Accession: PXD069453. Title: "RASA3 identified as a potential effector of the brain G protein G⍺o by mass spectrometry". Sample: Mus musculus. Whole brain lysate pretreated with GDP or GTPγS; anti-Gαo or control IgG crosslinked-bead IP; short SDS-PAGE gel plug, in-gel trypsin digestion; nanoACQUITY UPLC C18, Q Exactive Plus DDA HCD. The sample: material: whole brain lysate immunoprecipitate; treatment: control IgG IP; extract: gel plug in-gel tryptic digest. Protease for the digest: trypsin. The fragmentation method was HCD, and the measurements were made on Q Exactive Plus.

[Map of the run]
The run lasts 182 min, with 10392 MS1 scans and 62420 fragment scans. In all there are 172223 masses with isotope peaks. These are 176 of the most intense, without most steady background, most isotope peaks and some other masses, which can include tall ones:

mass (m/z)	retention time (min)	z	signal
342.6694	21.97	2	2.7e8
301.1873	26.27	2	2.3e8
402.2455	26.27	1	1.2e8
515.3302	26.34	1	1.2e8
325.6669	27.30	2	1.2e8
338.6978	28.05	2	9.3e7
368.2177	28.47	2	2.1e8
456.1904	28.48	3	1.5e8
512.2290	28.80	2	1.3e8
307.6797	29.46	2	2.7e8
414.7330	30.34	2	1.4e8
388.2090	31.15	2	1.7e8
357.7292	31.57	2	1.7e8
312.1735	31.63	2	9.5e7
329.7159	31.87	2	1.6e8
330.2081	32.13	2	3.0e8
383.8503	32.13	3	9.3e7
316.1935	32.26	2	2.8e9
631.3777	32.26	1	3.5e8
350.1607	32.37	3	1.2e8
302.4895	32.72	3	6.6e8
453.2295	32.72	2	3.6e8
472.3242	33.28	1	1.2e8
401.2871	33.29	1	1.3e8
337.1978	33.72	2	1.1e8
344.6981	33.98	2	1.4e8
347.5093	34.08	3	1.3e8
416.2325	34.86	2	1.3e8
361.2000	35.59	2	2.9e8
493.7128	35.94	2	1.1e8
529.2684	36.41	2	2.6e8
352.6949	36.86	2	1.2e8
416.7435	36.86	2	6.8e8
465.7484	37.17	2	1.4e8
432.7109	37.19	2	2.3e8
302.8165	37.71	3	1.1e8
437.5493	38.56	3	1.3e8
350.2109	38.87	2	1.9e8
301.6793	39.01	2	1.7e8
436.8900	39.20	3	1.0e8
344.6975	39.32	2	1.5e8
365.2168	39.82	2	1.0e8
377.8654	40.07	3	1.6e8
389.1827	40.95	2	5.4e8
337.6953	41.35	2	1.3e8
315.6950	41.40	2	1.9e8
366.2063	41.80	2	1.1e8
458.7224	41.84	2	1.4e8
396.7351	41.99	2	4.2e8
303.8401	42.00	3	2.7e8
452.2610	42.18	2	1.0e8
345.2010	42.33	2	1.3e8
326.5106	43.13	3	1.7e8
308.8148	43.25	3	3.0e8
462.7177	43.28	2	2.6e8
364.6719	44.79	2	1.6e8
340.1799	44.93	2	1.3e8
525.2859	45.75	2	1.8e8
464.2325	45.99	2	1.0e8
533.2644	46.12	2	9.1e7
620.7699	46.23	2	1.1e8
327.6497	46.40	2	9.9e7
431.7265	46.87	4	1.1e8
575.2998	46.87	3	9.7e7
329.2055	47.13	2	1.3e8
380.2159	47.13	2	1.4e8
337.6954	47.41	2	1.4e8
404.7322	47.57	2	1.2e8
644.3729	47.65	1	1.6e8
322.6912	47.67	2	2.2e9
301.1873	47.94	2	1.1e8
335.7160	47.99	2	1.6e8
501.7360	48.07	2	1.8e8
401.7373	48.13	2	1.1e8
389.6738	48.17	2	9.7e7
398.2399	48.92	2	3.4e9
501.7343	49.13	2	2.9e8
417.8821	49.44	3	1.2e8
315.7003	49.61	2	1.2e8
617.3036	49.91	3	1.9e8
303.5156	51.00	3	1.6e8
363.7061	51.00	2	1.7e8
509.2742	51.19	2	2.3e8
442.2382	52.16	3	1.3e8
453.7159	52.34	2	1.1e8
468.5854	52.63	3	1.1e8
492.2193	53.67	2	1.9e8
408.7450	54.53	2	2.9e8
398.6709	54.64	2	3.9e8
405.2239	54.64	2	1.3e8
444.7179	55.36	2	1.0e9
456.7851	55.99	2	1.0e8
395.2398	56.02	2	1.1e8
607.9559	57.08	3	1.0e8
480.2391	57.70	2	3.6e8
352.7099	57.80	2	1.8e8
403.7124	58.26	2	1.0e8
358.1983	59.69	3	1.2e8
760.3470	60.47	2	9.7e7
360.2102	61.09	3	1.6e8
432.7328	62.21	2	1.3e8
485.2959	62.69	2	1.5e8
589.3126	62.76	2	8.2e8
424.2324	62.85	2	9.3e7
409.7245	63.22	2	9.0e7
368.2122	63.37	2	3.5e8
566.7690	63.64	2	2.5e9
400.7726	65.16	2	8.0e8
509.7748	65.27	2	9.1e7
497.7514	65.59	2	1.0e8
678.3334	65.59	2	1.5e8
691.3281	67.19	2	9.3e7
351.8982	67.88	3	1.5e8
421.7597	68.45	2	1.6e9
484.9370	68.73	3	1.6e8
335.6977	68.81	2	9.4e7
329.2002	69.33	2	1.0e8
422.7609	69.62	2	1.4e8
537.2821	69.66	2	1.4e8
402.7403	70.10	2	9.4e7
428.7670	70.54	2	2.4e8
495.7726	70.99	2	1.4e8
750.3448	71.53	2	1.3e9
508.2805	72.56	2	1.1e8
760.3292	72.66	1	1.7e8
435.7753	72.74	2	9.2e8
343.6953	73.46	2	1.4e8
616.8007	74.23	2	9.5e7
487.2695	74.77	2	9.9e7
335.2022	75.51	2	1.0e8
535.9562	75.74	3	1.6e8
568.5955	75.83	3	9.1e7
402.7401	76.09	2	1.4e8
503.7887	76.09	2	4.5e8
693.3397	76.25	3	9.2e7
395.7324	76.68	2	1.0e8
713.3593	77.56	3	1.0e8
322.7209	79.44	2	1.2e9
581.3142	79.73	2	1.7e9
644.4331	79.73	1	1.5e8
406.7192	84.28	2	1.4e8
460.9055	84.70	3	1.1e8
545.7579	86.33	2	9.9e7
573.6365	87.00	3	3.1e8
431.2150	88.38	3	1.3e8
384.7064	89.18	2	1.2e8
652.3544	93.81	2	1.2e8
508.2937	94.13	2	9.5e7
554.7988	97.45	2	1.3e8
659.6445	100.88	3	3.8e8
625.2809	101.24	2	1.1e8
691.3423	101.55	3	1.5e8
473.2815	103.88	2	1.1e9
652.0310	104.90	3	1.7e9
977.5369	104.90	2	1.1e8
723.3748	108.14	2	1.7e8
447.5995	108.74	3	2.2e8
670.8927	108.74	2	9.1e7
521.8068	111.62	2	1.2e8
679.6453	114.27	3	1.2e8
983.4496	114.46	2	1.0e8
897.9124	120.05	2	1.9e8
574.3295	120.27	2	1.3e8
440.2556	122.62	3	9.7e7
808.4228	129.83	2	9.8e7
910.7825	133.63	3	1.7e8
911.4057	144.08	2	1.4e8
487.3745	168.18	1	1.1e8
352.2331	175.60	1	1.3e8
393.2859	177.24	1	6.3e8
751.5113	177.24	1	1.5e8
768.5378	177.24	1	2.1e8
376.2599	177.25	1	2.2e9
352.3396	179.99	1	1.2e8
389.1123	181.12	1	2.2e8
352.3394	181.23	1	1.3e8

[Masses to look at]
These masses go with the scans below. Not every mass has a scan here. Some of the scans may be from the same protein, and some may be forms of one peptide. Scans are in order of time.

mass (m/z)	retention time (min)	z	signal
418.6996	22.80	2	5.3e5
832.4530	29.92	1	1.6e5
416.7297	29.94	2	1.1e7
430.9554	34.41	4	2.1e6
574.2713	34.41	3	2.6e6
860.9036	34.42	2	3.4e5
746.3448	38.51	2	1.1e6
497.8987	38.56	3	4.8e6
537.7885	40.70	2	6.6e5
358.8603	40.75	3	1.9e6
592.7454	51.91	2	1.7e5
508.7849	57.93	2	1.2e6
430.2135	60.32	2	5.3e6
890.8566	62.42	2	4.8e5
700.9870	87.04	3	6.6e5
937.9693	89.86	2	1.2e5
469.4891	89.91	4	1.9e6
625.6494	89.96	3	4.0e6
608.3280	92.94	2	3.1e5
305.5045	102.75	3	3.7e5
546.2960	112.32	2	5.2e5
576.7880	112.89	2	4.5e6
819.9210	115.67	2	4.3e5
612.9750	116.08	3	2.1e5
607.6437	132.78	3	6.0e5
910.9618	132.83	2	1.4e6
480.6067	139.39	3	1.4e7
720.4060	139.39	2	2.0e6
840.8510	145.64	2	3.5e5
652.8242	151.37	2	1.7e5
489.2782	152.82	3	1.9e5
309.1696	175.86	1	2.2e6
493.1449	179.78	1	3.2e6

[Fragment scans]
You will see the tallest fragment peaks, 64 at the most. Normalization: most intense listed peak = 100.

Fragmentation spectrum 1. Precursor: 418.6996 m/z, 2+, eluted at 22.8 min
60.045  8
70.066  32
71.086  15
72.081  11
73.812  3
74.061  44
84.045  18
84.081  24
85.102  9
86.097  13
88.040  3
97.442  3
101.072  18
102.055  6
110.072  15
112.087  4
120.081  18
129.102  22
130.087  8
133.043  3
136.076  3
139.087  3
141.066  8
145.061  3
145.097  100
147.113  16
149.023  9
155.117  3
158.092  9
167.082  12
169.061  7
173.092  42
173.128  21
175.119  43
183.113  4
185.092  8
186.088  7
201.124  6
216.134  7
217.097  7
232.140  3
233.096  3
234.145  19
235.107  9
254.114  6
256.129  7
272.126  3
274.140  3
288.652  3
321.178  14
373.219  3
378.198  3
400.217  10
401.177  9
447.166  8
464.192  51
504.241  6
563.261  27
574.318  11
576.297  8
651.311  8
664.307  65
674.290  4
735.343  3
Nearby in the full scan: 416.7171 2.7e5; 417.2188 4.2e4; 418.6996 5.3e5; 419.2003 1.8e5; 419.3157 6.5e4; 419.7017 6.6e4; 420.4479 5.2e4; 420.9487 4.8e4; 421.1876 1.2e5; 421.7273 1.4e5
Identified fragments: 175.119: y1, 464.192: y3, 563.261: y4, 664.307: y5, 735.343: y6, 173.092: b2, 274.140: b3, 158.092: y1-NH3, 447.166: y3-NH3, 256.129: b3-H2O, 74.061: a1, 145.097: a2, 173.128: internal TV-CO, 183.113: internal TV-H2O, 201.124: internal TV, 72.081: Imm-V, 84.045: Imm-E-H2O, 102.055: Imm-E, 112.087: Imm-R-NH3, 133.043: Imm-C(cam)
Peptide call: TATVC[+57.0215]ER
Confidence in the match: 0.99
From: Stromal cell-derived factor 2 (Sdf2, Q9DCT5)

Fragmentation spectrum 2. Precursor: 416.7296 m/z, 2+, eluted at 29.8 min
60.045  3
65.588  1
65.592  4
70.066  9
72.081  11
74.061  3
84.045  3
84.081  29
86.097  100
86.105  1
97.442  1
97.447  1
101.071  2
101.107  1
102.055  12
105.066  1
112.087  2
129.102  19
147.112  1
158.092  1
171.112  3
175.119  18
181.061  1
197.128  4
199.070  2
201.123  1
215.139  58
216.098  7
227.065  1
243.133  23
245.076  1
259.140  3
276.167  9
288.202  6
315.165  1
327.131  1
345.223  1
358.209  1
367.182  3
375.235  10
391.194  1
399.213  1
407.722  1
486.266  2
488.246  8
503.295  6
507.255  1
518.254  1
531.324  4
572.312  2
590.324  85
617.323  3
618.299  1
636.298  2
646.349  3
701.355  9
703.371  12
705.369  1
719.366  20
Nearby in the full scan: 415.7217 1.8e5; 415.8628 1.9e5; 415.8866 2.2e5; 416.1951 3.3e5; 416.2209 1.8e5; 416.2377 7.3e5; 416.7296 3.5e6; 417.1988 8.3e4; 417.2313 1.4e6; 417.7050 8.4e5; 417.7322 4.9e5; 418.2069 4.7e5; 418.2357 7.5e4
Identified fragments: 175.119: y1, 276.167: y2, 375.235: y3, 503.295: y4, 590.324: y5, 719.366: y6, 243.133: b2, 158.092: y1-NH3, 259.140: y2-NH3, 358.209: y3-NH3, 486.266: y4-NH3, 572.312: y5-H2O, 701.355: y6-H2O, 215.139: a2, 407.722: precursor-H2O²⁺, 201.123: internal VT, 216.098: internal SQ, 315.165: internal SQV, 60.045: Imm-S, 72.081: Imm-V, 74.061: Imm-T, 84.045: Imm-E-H2O, 86.097: Imm-L/I, 101.071: Imm-Q, 102.055: Imm-E, 112.087: Imm-R-NH3
Peptide call: LESQVTR
Confidence in the match: 0.99
From: Isoform 2 of Leucine-rich repeat flightless-interacting protein 1 (Lrrfip1, Q3UZ39-2) (or a close relative)

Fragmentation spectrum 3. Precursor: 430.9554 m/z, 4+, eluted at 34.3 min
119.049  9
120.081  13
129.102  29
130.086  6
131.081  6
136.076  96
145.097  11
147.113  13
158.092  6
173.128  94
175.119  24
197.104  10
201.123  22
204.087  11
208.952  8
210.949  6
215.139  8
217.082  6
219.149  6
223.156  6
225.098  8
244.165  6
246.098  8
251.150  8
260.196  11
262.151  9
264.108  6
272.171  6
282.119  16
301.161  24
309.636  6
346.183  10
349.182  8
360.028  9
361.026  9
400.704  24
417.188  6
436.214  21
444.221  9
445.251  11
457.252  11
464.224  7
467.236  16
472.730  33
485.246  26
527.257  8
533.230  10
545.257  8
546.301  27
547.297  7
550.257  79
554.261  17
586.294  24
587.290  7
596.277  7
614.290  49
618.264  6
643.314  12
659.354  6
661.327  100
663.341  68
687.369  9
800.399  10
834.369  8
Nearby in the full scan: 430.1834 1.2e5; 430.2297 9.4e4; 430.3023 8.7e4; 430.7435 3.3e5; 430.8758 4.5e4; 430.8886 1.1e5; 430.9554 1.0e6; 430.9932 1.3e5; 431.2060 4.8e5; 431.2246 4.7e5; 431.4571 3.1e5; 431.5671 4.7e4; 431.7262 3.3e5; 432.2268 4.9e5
Identified fragments: 175.119: y1, 262.151: y2, 349.182: y3, 436.214: y4, 550.257: y5, 663.341: y6, 800.399: y7, 400.704: y7²⁺, 444.221: y8²⁺, 472.730: y9²⁺, 554.261: y10²⁺, 545.257: y15³⁺, 301.161: b3, 485.246: b5, 614.290: b6, 834.369: b8, 158.092: y1-NH3, 533.230: y5-NH3, 467.236: b5-H2O, 596.277: b6-H2O, 457.252: a5, 586.294: a6, 197.104: internal SH-CO, 217.082: internal SE, 223.156: internal HL-CO, 225.098: internal SH, 251.150: internal HL, 264.108: internal GSH-H2O, 282.119: internal GSH, 136.076: Imm-Y
Peptide call: SGRPSEYGSHLNSSSR
Confidence in the match: 0.99
From: a variant or close relative of Isoform 2 of Leucine-rich repeat flightless-interacting protein 1 (Lrrfip1, Q3UZ39-2)

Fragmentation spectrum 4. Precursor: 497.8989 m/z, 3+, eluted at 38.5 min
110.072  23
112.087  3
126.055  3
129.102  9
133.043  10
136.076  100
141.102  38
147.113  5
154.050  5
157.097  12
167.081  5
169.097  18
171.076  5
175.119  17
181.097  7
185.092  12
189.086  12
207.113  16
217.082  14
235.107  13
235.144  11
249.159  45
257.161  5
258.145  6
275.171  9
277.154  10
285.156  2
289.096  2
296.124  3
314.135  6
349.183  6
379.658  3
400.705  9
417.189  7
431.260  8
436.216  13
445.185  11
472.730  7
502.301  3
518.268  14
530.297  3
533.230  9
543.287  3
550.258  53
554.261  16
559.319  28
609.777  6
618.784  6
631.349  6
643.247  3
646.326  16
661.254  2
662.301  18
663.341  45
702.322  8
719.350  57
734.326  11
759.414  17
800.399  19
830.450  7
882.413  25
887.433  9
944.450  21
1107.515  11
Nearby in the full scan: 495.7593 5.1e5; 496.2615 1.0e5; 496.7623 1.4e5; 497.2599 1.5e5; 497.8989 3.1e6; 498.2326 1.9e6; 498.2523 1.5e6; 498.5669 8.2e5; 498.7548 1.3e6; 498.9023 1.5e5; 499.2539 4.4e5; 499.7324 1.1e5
Identified fragments: 175.119: y1, 349.183: y3, 436.216: y4, 550.258: y5, 663.341: y6, 800.399: y7, 400.705: y7²⁺, 887.433: y8, 944.450: y9, 472.730: y9²⁺, 1107.515: y10, 554.261: y10²⁺, 618.784: y11²⁺, 662.301: y12²⁺, 169.097: b2, 533.230: y5-NH3, 609.777: y11-H2O²⁺, 141.102: a2, 157.097: internal PS-CO, 167.081: internal PS-H2O, 185.092: internal PS, 189.086: internal SE-CO, 217.082: internal SE, 296.124: internal PSE-H2O, 314.135: internal PSE, 445.185: internal YGSH, 110.072: Imm-H, 112.087: Imm-R-NH3, 136.076: Imm-Y
Peptide call: APSEYGSHLNSSSR
Confidence in the match: 0.99
From: Isoform 2 of Leucine-rich repeat flightless-interacting protein 1 (Lrrfip1, Q3UZ39-2) (or a close relative)

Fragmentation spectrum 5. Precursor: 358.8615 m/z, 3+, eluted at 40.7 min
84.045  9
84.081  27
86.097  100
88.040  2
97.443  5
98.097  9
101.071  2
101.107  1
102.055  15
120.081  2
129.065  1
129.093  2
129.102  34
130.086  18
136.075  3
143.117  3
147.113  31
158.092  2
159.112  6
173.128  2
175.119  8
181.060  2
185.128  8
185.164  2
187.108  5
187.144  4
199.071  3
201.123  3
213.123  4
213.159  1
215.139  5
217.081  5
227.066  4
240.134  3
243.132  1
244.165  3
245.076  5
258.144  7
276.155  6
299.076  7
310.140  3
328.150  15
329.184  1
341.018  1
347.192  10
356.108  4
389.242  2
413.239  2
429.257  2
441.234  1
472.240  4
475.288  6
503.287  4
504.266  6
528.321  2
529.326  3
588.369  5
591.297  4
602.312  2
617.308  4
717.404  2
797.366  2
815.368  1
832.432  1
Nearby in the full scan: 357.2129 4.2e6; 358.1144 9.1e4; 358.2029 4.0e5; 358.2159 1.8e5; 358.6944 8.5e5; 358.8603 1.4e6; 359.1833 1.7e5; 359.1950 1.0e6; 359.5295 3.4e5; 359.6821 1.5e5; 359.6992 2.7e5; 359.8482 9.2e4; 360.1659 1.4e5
Identified fragments: 147.113: y1, 276.155: y2, 347.192: y3, 475.288: y4, 588.369: y5, 717.404: y6, 832.432: y7, 243.132: b2, 129.102: y1-H2O, 130.086: y1-NH3, 258.144: y2-H2O, 329.184: y3-H2O, 472.240: y8-H2O²⁺, 215.139: a2, 217.081: internal ED-CO, 227.066: internal ED-H2O, 245.076: internal ED, 84.045: Imm-E-H2O, 84.081: Imm-K-NH3, 86.097: Imm-L/I, 88.040: Imm-D, 101.107: Imm-K, 102.055: Imm-E
Peptide call: IEDELKAEK
Confidence in the match: 0.99
From: Isoform 2 of Leucine-rich repeat flightless-interacting protein 1 (Lrrfip1, Q3UZ39-2) (or a close relative)

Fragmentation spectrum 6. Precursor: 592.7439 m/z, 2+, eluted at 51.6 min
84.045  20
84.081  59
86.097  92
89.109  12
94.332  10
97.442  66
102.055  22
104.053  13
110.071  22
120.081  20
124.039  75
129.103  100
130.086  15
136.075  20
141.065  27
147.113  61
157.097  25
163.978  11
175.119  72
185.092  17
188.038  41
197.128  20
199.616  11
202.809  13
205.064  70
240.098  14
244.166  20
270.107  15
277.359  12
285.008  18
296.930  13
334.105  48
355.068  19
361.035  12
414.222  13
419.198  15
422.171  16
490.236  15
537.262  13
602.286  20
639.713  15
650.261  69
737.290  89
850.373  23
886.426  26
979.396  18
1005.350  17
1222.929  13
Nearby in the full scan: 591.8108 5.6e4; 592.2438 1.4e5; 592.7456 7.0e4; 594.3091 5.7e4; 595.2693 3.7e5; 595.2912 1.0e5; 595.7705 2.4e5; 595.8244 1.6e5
Identified fragments: 147.113: y1, 422.171: y3, 650.261: y5, 737.290: y6, 850.373: y7, 205.064: b2, 334.105: b3, 129.103: y1-H2O, 130.086: y1-NH3, 141.065: b2-CH4SO, 270.107: b3-CH4SO, 84.045: Imm-E-H2O, 84.081: Imm-K-NH3, 86.097: Imm-L/I, 102.055: Imm-E, 104.053: Imm-M
Peptide call: GM[+15.9949]EISPMC[+57.0215]DK via the M+1 peak
Confidence in the match: 0.99
From: 3',5'-cyclic-AMP phosphodiesterase 4D (Pde4d, Q01063) (or a close relative)

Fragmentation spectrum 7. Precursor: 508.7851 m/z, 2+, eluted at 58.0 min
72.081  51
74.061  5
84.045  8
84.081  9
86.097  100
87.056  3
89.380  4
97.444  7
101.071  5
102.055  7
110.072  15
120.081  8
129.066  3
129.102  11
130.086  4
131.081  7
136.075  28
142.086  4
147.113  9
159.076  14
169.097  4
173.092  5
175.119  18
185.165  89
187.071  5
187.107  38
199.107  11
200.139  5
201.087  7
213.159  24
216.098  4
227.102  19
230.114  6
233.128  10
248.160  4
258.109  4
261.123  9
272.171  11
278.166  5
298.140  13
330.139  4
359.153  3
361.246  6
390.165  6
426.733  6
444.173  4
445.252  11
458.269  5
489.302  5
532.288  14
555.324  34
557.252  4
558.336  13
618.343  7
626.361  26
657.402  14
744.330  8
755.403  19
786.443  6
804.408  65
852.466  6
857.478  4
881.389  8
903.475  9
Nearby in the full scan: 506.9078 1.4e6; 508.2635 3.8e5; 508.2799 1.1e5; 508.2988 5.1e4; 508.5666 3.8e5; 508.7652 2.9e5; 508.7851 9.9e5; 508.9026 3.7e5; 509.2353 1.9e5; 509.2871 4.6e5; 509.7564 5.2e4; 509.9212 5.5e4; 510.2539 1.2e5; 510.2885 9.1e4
Identified fragments: 147.113: y1, 248.160: y2, 361.246: y3, 489.302: y4, 618.343: y5, 804.408: y7, 903.475: y8, 213.159: b2, 129.102: y1-H2O, 130.086: y1-NH3, 185.165: a2, 159.076: internal GE-CO, 187.071: internal GE, 230.114: internal EQ-CO, 258.109: internal EQ, 444.173: internal GEEQ, 72.081: Imm-V, 74.061: Imm-T, 84.045: Imm-E-H2O, 84.081: Imm-K-NH3, 86.097: Imm-L/I, 101.071: Imm-Q, 102.055: Imm-E
Peptide call: LVGEEQLTK
Confidence in the match: 0.99
From: Ataxin-10 (Atxn10, P28658)

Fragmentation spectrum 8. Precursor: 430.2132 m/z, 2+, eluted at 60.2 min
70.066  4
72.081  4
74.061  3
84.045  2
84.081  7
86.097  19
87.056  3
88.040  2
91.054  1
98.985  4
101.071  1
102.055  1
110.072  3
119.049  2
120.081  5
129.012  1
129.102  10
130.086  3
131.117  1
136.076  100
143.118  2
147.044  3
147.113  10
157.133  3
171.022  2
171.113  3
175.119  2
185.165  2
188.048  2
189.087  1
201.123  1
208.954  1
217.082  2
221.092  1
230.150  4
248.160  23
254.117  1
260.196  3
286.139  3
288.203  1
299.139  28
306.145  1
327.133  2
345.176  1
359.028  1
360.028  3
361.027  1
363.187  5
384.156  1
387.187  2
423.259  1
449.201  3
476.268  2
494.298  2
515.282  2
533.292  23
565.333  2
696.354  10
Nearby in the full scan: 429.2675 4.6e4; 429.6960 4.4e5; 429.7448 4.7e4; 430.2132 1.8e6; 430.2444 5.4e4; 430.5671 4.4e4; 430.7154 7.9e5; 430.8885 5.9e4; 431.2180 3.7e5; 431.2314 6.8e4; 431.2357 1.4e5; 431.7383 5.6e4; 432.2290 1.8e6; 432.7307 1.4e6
Identified fragments: 147.113: y1, 248.160: y2, 363.187: y3, 476.268: y4, 533.292: y5, 696.354: y6, 327.133: b2, 384.156: b3, 129.102: y1-H2O, 130.086: y1-NH3, 230.150: y2-H2O, 345.176: y3-H2O, 515.282: y5-H2O, 299.139: a2, 143.118: internal GL-CO, 171.113: internal GL, 189.087: internal DT-CO, 217.082: internal DT, 221.092: internal YG, 286.139: internal GLD, 387.187: internal GLDT, 449.201: internal YGLD, 74.061: Imm-T, 84.081: Imm-K-NH3, 86.097: Imm-L/I, 88.040: Imm-D, 136.076: Imm-Y
Peptide call: YYGLDTK
Confidence in the match: 0.99
From: Isoform 2 of Leucine-rich repeat flightless-interacting protein 1 (Lrrfip1, Q3UZ39-2) (or a close relative)

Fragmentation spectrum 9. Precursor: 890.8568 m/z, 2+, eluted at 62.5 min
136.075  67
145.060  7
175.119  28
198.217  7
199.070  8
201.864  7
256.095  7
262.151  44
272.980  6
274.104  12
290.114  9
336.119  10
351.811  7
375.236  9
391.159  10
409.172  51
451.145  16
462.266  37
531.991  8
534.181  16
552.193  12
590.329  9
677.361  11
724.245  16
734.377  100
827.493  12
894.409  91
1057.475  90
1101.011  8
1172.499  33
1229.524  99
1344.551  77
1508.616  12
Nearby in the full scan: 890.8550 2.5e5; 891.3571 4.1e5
Identified fragments: 175.119: y1, 262.151: y2, 375.236: y3, 462.266: y4, 590.329: y5, 677.361: y6, 734.377: y7, 894.409: y8, 1057.475: y9, 1172.499: y10, 1229.524: y11, 1344.551: y12, 274.104: b3, 552.193: b5, 724.245: b7, 199.070: b2-H2O, 256.095: b3-H2O, 534.181: b5-H2O, 145.060: internal GS, 336.119: internal N[+0.9840]GY, 451.145: internal N[+0.9840]GYD, 136.075: Imm-Y
Peptide call: TN[+0.9840]GYDGDYC[+57.0215]GSQSLSR
Confidence in the match: 0.98
From: Isoform 2 of Leucine-rich repeat flightless-interacting protein 1 (Lrrfip1, Q3UZ39-2) (or a close relative)

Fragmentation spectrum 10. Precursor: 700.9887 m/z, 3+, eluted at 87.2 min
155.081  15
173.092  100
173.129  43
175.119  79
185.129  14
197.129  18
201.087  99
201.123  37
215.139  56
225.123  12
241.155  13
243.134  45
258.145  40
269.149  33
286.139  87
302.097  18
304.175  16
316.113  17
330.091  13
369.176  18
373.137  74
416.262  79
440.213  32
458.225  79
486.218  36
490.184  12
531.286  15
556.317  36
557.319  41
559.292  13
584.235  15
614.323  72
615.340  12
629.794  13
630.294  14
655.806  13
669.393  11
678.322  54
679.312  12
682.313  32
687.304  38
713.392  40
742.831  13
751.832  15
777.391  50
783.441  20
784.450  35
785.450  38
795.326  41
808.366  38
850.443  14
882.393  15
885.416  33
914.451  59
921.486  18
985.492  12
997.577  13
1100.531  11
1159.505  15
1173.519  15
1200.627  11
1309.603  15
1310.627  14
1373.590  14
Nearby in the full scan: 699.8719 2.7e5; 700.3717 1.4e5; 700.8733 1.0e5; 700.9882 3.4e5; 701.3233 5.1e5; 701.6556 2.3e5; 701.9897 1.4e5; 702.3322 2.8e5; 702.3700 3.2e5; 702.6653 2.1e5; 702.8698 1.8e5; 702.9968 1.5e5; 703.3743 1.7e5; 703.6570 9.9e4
Identified fragments: 175.119: y1, 416.262: y3, 531.286: y4, 678.322: y5, 777.391: y6, 914.451: y7, 985.492: y8, 1100.531: y9, 629.794: y11²⁺, 1373.590: y12, 687.304: y12²⁺, 751.832: y13²⁺, 808.366: y14²⁺, 201.087: b2, 316.113: b3, 373.137: b4, 486.218: b5, 614.323: y5-CH4SO, 713.392: y6-CH4SO, 921.486: y8-CH4SO, 1309.603: y12-CH4SO, 742.831: y13-H2O²⁺, 882.393: b9-H2O, 173.092: a2, 458.225: a5, 215.139: internal LE-CO, 225.123: internal LE-H2O, 243.134: internal LE, 286.139: internal DGI, 302.097: internal EDG, 630.294: y11²⁺ isotope
Peptide call: AEDGILEN[+0.9840]GTDAHVM[+15.9949]DLQR
Confidence in the match: 0.98
From: Isoform 2 of Leucine-rich repeat flightless-interacting protein 1 (Lrrfip1, Q3UZ39-2) (or a close relative)

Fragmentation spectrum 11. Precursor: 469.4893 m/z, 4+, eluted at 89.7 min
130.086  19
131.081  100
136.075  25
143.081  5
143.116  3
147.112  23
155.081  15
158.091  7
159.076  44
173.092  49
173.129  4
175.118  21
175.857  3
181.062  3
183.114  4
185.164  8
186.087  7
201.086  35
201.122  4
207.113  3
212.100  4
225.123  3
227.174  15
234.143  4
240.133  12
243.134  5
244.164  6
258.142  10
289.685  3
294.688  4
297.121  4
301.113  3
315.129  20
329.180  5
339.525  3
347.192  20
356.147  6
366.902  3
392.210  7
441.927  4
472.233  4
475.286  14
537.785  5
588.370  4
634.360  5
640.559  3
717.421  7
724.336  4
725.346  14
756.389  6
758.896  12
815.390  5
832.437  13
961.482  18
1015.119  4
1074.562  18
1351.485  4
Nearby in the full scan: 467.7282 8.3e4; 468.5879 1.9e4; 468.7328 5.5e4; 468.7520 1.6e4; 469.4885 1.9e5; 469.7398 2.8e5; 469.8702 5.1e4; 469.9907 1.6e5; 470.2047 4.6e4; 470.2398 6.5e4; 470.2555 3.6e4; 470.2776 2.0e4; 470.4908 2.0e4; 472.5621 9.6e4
Against scan 5, the neutral mass is about 800.37 Da heavier. Shared peaks include scan 5's y1, y3, y4, y5 and y7.
Identified fragments: 147.112: y1, 347.192: y3, 475.286: y4, 588.370: y5, 294.688: y5²⁺, 832.437: y7, 961.482: y8, 1074.562: y9, 537.785: y9²⁺, 758.896: y13²⁺, 159.076: b2, 130.086: y1-NH3, 258.142: y2-H2O, 329.180: y3-H2O, 472.233: y8-H2O²⁺, 212.100: b3-H2O, 131.081: a2, 143.081: internal AA, 158.091: internal NA-CO, 173.092: internal AE-CO, 186.087: internal NA, 201.086: internal AE, 225.123: internal IE-H2O, 243.134: internal IE, 297.121: internal AEN-H2O, 315.129: internal AEN
Peptide call: SAAENAEKIEDELKAEK
Confidence in the match: 0.99
From: Isoform 2 of Leucine-rich repeat flightless-interacting protein 1 (Lrrfip1, Q3UZ39-2) (or a close relative)

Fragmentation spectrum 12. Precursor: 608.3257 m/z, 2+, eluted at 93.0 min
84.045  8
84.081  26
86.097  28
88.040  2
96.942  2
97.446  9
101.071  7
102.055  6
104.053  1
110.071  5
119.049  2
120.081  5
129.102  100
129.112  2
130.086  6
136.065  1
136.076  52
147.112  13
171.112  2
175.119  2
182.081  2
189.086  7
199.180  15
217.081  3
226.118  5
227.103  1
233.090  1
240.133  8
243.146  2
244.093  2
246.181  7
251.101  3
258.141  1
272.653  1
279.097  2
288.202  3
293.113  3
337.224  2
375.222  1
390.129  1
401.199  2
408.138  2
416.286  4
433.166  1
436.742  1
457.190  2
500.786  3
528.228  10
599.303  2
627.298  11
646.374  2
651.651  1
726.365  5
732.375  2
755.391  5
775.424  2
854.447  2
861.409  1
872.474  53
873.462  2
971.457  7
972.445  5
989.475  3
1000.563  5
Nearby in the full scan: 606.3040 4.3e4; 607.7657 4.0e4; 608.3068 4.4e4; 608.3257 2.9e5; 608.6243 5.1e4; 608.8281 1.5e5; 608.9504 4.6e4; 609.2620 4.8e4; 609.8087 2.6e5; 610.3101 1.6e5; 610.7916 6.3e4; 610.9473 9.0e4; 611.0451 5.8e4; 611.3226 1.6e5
Identified fragments: nothing assigned
Peptide call: no reliable match

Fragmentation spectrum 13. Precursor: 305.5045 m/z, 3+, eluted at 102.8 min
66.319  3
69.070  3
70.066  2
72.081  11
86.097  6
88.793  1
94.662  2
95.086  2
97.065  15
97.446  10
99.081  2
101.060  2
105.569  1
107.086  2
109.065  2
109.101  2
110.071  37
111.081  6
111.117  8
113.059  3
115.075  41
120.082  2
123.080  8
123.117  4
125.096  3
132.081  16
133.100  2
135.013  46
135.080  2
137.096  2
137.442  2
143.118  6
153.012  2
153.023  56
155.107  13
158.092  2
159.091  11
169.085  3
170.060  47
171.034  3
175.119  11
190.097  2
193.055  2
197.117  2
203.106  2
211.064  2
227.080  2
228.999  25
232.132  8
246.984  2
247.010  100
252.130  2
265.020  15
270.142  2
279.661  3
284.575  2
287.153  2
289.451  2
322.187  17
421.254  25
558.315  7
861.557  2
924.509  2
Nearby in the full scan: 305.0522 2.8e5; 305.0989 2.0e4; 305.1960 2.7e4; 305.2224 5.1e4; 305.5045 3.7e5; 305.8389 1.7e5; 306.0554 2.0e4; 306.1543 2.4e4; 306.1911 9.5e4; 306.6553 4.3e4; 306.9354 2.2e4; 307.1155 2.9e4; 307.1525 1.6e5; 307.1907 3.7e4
Identified fragments: 175.119: y1, 322.187: y2, 421.254: y3, 558.315: y4, 279.661: y4²⁺, 158.092: y1-NH3, 72.081: Imm-V, 86.097: Imm-L/I, 110.071: Imm-H, 120.082: Imm-F, 159.091: Imm-W
Peptide call: WGLHVFR
Confidence in the match: 0.98
From: 3',5'-cyclic-AMP phosphodiesterase 4D (Pde4d, Q01063)

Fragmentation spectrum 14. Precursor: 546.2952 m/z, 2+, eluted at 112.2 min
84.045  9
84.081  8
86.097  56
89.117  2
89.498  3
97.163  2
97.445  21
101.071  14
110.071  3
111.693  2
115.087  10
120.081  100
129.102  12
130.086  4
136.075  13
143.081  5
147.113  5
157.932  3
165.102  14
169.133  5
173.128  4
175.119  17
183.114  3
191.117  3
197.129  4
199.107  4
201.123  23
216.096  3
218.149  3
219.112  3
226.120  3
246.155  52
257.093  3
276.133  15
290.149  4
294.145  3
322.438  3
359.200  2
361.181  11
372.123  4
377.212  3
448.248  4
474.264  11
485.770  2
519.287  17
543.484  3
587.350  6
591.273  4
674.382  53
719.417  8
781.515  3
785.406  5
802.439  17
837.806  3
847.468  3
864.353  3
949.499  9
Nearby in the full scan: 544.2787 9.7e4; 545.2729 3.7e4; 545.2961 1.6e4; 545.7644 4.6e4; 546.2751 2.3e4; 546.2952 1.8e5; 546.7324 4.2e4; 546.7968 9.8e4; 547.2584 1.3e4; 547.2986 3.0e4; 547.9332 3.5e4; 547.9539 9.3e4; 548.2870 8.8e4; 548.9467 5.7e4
Identified fragments: 175.119: y1, 246.155: y2, 361.181: y3, 474.264: y4, 587.350: y5, 674.382: y6, 802.439: y7, 949.499: y8, 143.081: b2, 290.149: b3, 785.406: y7-NH3, 115.087: a2, 173.128: internal SL-CO, 183.114: internal SL-H2O, 191.117: internal AF-CO, 201.123: internal SL, 216.096: internal QS, 219.112: internal AF, 276.133: internal FQ, 84.045: Imm-Q-NH3, 86.097: Imm-L/I, 101.071: Imm-Q, 120.081: Imm-F
Peptide call: AAFQSLLDAR
Confidence in the match: 0.99
From: COMM domain-containing protein 3 (Commd3, Q63829)

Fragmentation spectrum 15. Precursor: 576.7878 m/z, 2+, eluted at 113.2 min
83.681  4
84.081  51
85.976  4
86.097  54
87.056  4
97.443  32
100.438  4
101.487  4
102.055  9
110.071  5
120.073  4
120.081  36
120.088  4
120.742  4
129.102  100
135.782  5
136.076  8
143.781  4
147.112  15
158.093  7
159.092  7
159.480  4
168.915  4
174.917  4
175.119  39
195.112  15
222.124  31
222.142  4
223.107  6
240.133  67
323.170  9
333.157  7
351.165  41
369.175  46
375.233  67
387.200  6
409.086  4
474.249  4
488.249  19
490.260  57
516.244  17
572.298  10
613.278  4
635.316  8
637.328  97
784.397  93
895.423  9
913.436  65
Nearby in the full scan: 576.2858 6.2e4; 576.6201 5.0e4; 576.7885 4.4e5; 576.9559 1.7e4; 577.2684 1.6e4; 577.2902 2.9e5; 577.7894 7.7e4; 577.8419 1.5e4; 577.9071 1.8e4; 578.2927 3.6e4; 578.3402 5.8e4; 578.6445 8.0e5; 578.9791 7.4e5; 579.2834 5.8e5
Identified fragments: 175.119: y1, 375.233: y3, 490.260: y4, 637.328: y5, 784.397: y6, 913.436: y7, 240.133: b2, 369.175: b3, 516.244: b4, 158.093: y1-NH3, 895.423: y7-H2O, 222.124: b2-H2O, 223.107: b2-NH3, 351.165: b3-H2O, 488.249: a4, 84.081: Imm-K-NH3, 86.097: Imm-L/I, 102.055: Imm-E, 120.081: Imm-F
Peptide call: [-17.0265]-QKEFFDSIR
Confidence in the match: 0.99
From: Isoform 2 of Leucine-rich repeat flightless-interacting protein 1 (Lrrfip1, Q3UZ39-2) (or a close relative)

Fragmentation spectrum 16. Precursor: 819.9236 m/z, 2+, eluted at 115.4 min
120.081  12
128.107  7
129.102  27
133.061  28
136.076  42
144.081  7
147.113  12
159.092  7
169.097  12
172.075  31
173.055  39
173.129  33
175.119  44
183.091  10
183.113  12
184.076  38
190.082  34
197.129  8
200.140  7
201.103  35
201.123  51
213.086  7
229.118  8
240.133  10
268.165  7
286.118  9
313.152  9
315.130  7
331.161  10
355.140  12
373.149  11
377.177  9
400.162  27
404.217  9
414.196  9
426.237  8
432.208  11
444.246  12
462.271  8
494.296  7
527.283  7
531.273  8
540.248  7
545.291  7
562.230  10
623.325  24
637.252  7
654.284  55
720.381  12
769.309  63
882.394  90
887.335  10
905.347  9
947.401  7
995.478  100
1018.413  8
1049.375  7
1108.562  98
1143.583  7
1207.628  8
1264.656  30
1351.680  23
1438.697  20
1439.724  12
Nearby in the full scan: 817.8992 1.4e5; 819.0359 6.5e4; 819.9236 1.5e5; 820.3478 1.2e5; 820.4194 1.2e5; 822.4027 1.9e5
Identified fragments: 175.119: y1, 377.177: y3, 654.284: y5, 769.309: y6, 882.394: y7, 995.478: y8, 1108.562: y9, 1207.628: y10, 1264.656: y11, 1351.680: y12, 201.123: b2, 432.208: b5, 531.273: b6, 637.252: y5-NH3, 183.113: b2-H2O, 414.196: b5-H2O, 173.129: a2, 404.217: a5, 229.118: internal LD, 331.161: internal SSGV, 136.076: Imm-Y
Peptide call: VTSSGVLLLDNYSDR
Confidence in the match: 0.99
From: 3',5'-cyclic-AMP phosphodiesterase 4D (Pde4d, Q01063) (or a close relative)

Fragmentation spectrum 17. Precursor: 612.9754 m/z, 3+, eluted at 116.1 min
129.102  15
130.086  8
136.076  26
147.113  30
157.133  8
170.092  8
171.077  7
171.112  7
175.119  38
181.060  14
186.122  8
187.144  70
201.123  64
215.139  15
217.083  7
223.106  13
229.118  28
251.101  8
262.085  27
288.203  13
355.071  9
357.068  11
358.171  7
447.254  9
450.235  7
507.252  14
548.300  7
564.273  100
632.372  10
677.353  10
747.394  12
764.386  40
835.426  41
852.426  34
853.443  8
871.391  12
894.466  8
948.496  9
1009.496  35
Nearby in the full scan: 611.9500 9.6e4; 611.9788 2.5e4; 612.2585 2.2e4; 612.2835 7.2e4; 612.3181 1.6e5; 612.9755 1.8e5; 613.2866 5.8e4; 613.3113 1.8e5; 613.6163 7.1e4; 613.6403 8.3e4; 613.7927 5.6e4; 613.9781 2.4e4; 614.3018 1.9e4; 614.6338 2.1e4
Identified fragments: 175.119: y1, 450.235: y4, 507.252: y5, 564.273: y6, 677.353: y7, 764.386: y8, 835.426: y9, 948.496: y10, 262.085: b2, 871.391: b9-H2O
Peptide call: NM[+15.9949]PSLSAATLASLGGTSSR
Confidence in the match: 0.99
From: Isoform 2 of Leucine-rich repeat flightless-interacting protein 1 (Lrrfip1, Q3UZ39-2) (or a close relative)

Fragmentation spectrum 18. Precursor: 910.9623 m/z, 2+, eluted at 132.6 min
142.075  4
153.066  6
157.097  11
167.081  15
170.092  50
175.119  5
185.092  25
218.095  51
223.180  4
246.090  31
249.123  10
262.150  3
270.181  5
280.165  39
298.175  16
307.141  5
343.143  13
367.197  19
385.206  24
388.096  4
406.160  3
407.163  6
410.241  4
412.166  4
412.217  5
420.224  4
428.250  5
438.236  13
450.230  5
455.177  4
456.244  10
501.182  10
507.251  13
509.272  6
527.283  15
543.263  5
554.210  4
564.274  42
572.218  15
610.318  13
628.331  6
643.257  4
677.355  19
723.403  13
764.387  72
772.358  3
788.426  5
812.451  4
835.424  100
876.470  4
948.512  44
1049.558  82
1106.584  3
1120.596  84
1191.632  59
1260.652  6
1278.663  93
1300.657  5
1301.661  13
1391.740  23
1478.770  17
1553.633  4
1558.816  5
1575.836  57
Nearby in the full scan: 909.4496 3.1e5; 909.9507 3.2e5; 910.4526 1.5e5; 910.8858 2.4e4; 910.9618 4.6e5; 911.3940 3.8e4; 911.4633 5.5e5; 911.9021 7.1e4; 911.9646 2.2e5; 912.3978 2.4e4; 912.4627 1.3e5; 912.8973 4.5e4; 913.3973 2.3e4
Against scan 17, this peptide measures about 15.99 Da lighter. Recurring here: that scan's y1, y4, y5, y6, y7, y8, y9 and y10. Moved by the same mass: scan 17's b2 to 246.090.
Identified fragments: 175.119: y1, 262.150: y2, 450.230: y4, 507.251: y5, 564.274: y6, 677.355: y7, 764.387: y8, 835.424: y9, 948.512: y10, 1049.558: y11, 1120.596: y12, 1191.632: y13, 1278.663: y14, 1391.740: y15, 1478.770: y16, 1575.836: y17, 788.426: y17²⁺, 246.090: b2, 343.143: b3, 543.263: b5, 772.358: b8, 1260.652: y14-H2O, 1558.816: y17-NH3, 412.166: b4-H2O, 218.095: a2, 157.097: internal PS-CO, 167.081: internal PS-H2O, 185.092: internal PS, 280.165: internal PSL-H2O, 298.175: internal PSL, 385.206: internal PSLS, 456.244: internal PSLSA, 527.283: internal PSLSAA
Peptide call: NMPSLSAATLASLGGTSSR
Confidence in the match: 0.99
From: Isoform 2 of Leucine-rich repeat flightless-interacting protein 1 (Lrrfip1, Q3UZ39-2) (or a close relative)

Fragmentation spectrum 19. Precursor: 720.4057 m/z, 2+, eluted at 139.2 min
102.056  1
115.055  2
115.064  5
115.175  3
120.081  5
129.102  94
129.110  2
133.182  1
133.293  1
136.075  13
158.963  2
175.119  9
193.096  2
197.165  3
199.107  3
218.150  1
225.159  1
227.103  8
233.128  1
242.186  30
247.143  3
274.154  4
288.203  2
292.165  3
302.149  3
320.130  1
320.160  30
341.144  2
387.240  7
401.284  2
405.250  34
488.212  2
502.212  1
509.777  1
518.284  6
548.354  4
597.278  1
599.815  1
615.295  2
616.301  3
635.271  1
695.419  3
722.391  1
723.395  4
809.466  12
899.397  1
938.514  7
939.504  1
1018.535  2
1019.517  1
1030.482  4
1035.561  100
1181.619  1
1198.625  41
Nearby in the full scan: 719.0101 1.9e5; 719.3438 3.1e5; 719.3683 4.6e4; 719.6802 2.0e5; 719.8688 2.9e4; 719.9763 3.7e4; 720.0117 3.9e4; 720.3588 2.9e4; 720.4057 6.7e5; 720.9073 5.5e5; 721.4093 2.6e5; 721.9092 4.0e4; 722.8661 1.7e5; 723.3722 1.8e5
Identified fragments: 175.119: y1, 288.203: y2, 401.284: y3, 548.354: y4, 695.419: y5, 809.466: y6, 938.514: y7, 1035.561: y8, 518.284: y8²⁺, 1198.625: y9, 599.815: y9²⁺, 242.186: b2, 405.250: b3, 1018.535: y8-NH3, 225.159: b2-NH3, 387.240: b3-H2O, 199.107: internal PE-CO, 227.103: internal PE, 292.165: internal KY, 341.144: internal PEN, 488.212: internal PENF, 102.056: Imm-E, 120.081: Imm-F, 136.075: Imm-Y
Peptide call: IKYPENFFLLR
Confidence in the match: 0.99
From: Serine/threonine-protein phosphatase PP1-beta catalytic subunit (Ppp1cb, P62141) (or a close relative)

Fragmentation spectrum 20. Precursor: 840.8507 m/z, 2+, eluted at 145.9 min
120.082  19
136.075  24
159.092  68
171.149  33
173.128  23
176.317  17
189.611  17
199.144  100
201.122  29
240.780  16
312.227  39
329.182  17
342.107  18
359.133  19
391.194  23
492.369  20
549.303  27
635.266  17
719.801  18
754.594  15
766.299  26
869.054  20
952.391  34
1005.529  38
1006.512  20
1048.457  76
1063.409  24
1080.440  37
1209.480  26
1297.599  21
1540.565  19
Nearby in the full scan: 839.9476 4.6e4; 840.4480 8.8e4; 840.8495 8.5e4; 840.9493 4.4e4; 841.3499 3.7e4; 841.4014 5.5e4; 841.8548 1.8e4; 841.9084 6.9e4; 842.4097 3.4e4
Identified fragments: 391.194: y3, 635.266: y5, 766.299: y6, 952.391: y7, 1080.440: y8, 1209.480: y9, 359.133: b3, 1063.409: y8-NH3, 159.092: Imm-W
Peptide call: WGDIEQWMEDSER
Confidence in the match: 0.99
From: Isoform 2 of Leucine-rich repeat flightless-interacting protein 1 (Lrrfip1, Q3UZ39-2) (or a close relative)

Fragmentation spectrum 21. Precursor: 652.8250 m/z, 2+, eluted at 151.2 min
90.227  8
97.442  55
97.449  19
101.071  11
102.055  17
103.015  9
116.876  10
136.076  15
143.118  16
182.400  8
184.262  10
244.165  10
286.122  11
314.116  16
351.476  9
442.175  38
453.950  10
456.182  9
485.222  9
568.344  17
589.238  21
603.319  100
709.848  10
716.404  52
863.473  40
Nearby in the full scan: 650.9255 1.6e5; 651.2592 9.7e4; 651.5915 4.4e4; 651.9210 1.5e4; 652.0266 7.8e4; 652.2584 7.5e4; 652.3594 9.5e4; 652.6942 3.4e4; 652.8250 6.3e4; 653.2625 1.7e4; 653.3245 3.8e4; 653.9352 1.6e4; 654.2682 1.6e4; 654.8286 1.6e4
Identified fragments: 603.319: y6, 716.404: y7, 863.473: y8, 314.116: b3, 442.175: b4, 589.238: b5, 286.122: a3, 101.071: Imm-Q
Peptide call: C[+39.9949]GLQFLGNVASR
Confidence in the match: 0.40
From: Ataxin-10 (Atxn10, P28658), if the peptide is right

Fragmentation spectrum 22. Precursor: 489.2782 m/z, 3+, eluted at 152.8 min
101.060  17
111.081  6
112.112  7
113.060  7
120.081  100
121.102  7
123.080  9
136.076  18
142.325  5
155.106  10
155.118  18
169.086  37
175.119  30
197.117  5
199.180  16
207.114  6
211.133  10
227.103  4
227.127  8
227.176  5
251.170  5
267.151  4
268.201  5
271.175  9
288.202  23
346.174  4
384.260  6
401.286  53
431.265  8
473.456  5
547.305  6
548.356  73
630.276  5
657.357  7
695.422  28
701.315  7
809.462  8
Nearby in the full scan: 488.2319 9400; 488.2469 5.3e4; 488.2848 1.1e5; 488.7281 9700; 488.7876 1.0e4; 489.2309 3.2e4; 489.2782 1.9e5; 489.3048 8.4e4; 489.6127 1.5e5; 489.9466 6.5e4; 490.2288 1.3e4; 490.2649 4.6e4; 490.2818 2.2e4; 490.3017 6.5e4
Compared with scan 19, this peptide measures about 26.02 Da heavier. Shared peaks include that scan's y1, y2, y3, y4, y5 and y6. Moved by the same mass: that scan's b2 to 268.201, b3 to 431.265.
Identified fragments: 175.119: y1, 288.202: y2, 401.286: y3, 548.356: y4, 695.422: y5, 809.462: y6, 268.201: b2, 431.265: b3, 657.357: b5, 271.175: y2-NH3, 384.260: y3-NH3, 112.112: a1, 199.180: internal LL-CO, 227.103: internal PE, 227.176: internal LL, 120.081: Imm-F, 136.076: Imm-Y
Peptide call: [+26.0157]-IKYPENFFLLR
Confidence in the match: 0.85
From: Serine/threonine-protein phosphatase PP1-beta catalytic subunit (Ppp1cb, P62141) (or a close relative)

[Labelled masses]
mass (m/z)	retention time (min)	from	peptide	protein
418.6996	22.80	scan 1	TATVC[+57.0215]ER	Sdf2
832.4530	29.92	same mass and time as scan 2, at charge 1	LESQVTR	Lrrfip1 (or a close relative)
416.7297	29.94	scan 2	LESQVTR	Lrrfip1 (or a close relative)
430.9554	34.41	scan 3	SGRPSEYGSHLNSSSR	a variant or close relative of Lrrfip1
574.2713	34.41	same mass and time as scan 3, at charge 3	SGRPSEYGSHLNSSSR	a variant or close relative of Lrrfip1
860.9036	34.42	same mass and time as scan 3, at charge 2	SGRPSEYGSHLNSSSR	a variant or close relative of Lrrfip1
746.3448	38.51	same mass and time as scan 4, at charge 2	APSEYGSHLNSSSR	Lrrfip1 (or a close relative)
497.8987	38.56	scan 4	APSEYGSHLNSSSR	Lrrfip1 (or a close relative)
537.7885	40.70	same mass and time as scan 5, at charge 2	IEDELKAEK	Lrrfip1 (or a close relative)
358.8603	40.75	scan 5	IEDELKAEK	Lrrfip1 (or a close relative)
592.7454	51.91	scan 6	GM[+15.9949]EISPMC[+57.0215]DK via the M+1 peak	Pde4d (or a close relative)
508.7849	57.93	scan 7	LVGEEQLTK	Atxn10
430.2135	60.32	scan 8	YYGLDTK	Lrrfip1 (or a close relative)
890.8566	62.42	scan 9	TN[+0.9840]GYDGDYC[+57.0215]GSQSLSR	Lrrfip1 (or a close relative)
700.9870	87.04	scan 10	AEDGILEN[+0.9840]GTDAHVM[+15.9949]DLQR	Lrrfip1 (or a close relative)
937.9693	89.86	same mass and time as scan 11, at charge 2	SAAENAEKIEDELKAEK	Lrrfip1 (or a close relative)
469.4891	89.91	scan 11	SAAENAEKIEDELKAEK	Lrrfip1 (or a close relative)
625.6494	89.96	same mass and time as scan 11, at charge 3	SAAENAEKIEDELKAEK	Lrrfip1 (or a close relative)
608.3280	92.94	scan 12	no label	-
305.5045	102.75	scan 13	WGLHVFR	Pde4d
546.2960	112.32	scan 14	AAFQSLLDAR	Commd3
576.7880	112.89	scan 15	[-17.0265]-QKEFFDSIR	Lrrfip1 (or a close relative)
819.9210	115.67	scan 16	VTSSGVLLLDNYSDR	Pde4d (or a close relative)
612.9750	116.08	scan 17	NM[+15.9949]PSLSAATLASLGGTSSR	Lrrfip1 (or a close relative)
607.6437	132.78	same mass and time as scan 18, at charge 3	NMPSLSAATLASLGGTSSR	Lrrfip1 (or a close relative)
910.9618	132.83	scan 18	NMPSLSAATLASLGGTSSR	Lrrfip1 (or a close relative)
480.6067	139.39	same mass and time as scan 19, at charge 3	IKYPENFFLLR	Ppp1cb (or a close relative)
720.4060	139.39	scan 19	IKYPENFFLLR	Ppp1cb (or a close relative)
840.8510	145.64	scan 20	WGDIEQWMEDSER	Lrrfip1 (or a close relative)
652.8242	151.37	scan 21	C[+39.9949]GLQFLGNVASR (only a guess)	Atxn10, if the peptide is right
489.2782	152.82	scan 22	[+26.0157]-IKYPENFFLLR	Ppp1cb (or a close relative)
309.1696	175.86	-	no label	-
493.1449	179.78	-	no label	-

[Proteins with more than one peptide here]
- Scans 2, 3, 4, 5, 8, 9, 10, 11, 15, 17, 18 and 20: 11 peptides of Isoform 2 of Leucine-rich repeat flightless-interacting protein 1 (Lrrfip1, Q3UZ39-2) or of its close relatives.
- Scans 6, 13 and 16: 3 peptides of 3',5'-cyclic-AMP phosphodiesterase 4D (Pde4d, Q01063). These scans cover residues 343-349, 533-547 and 592-601 of its 747 residues. 2 of the peptides could also come from a close relative.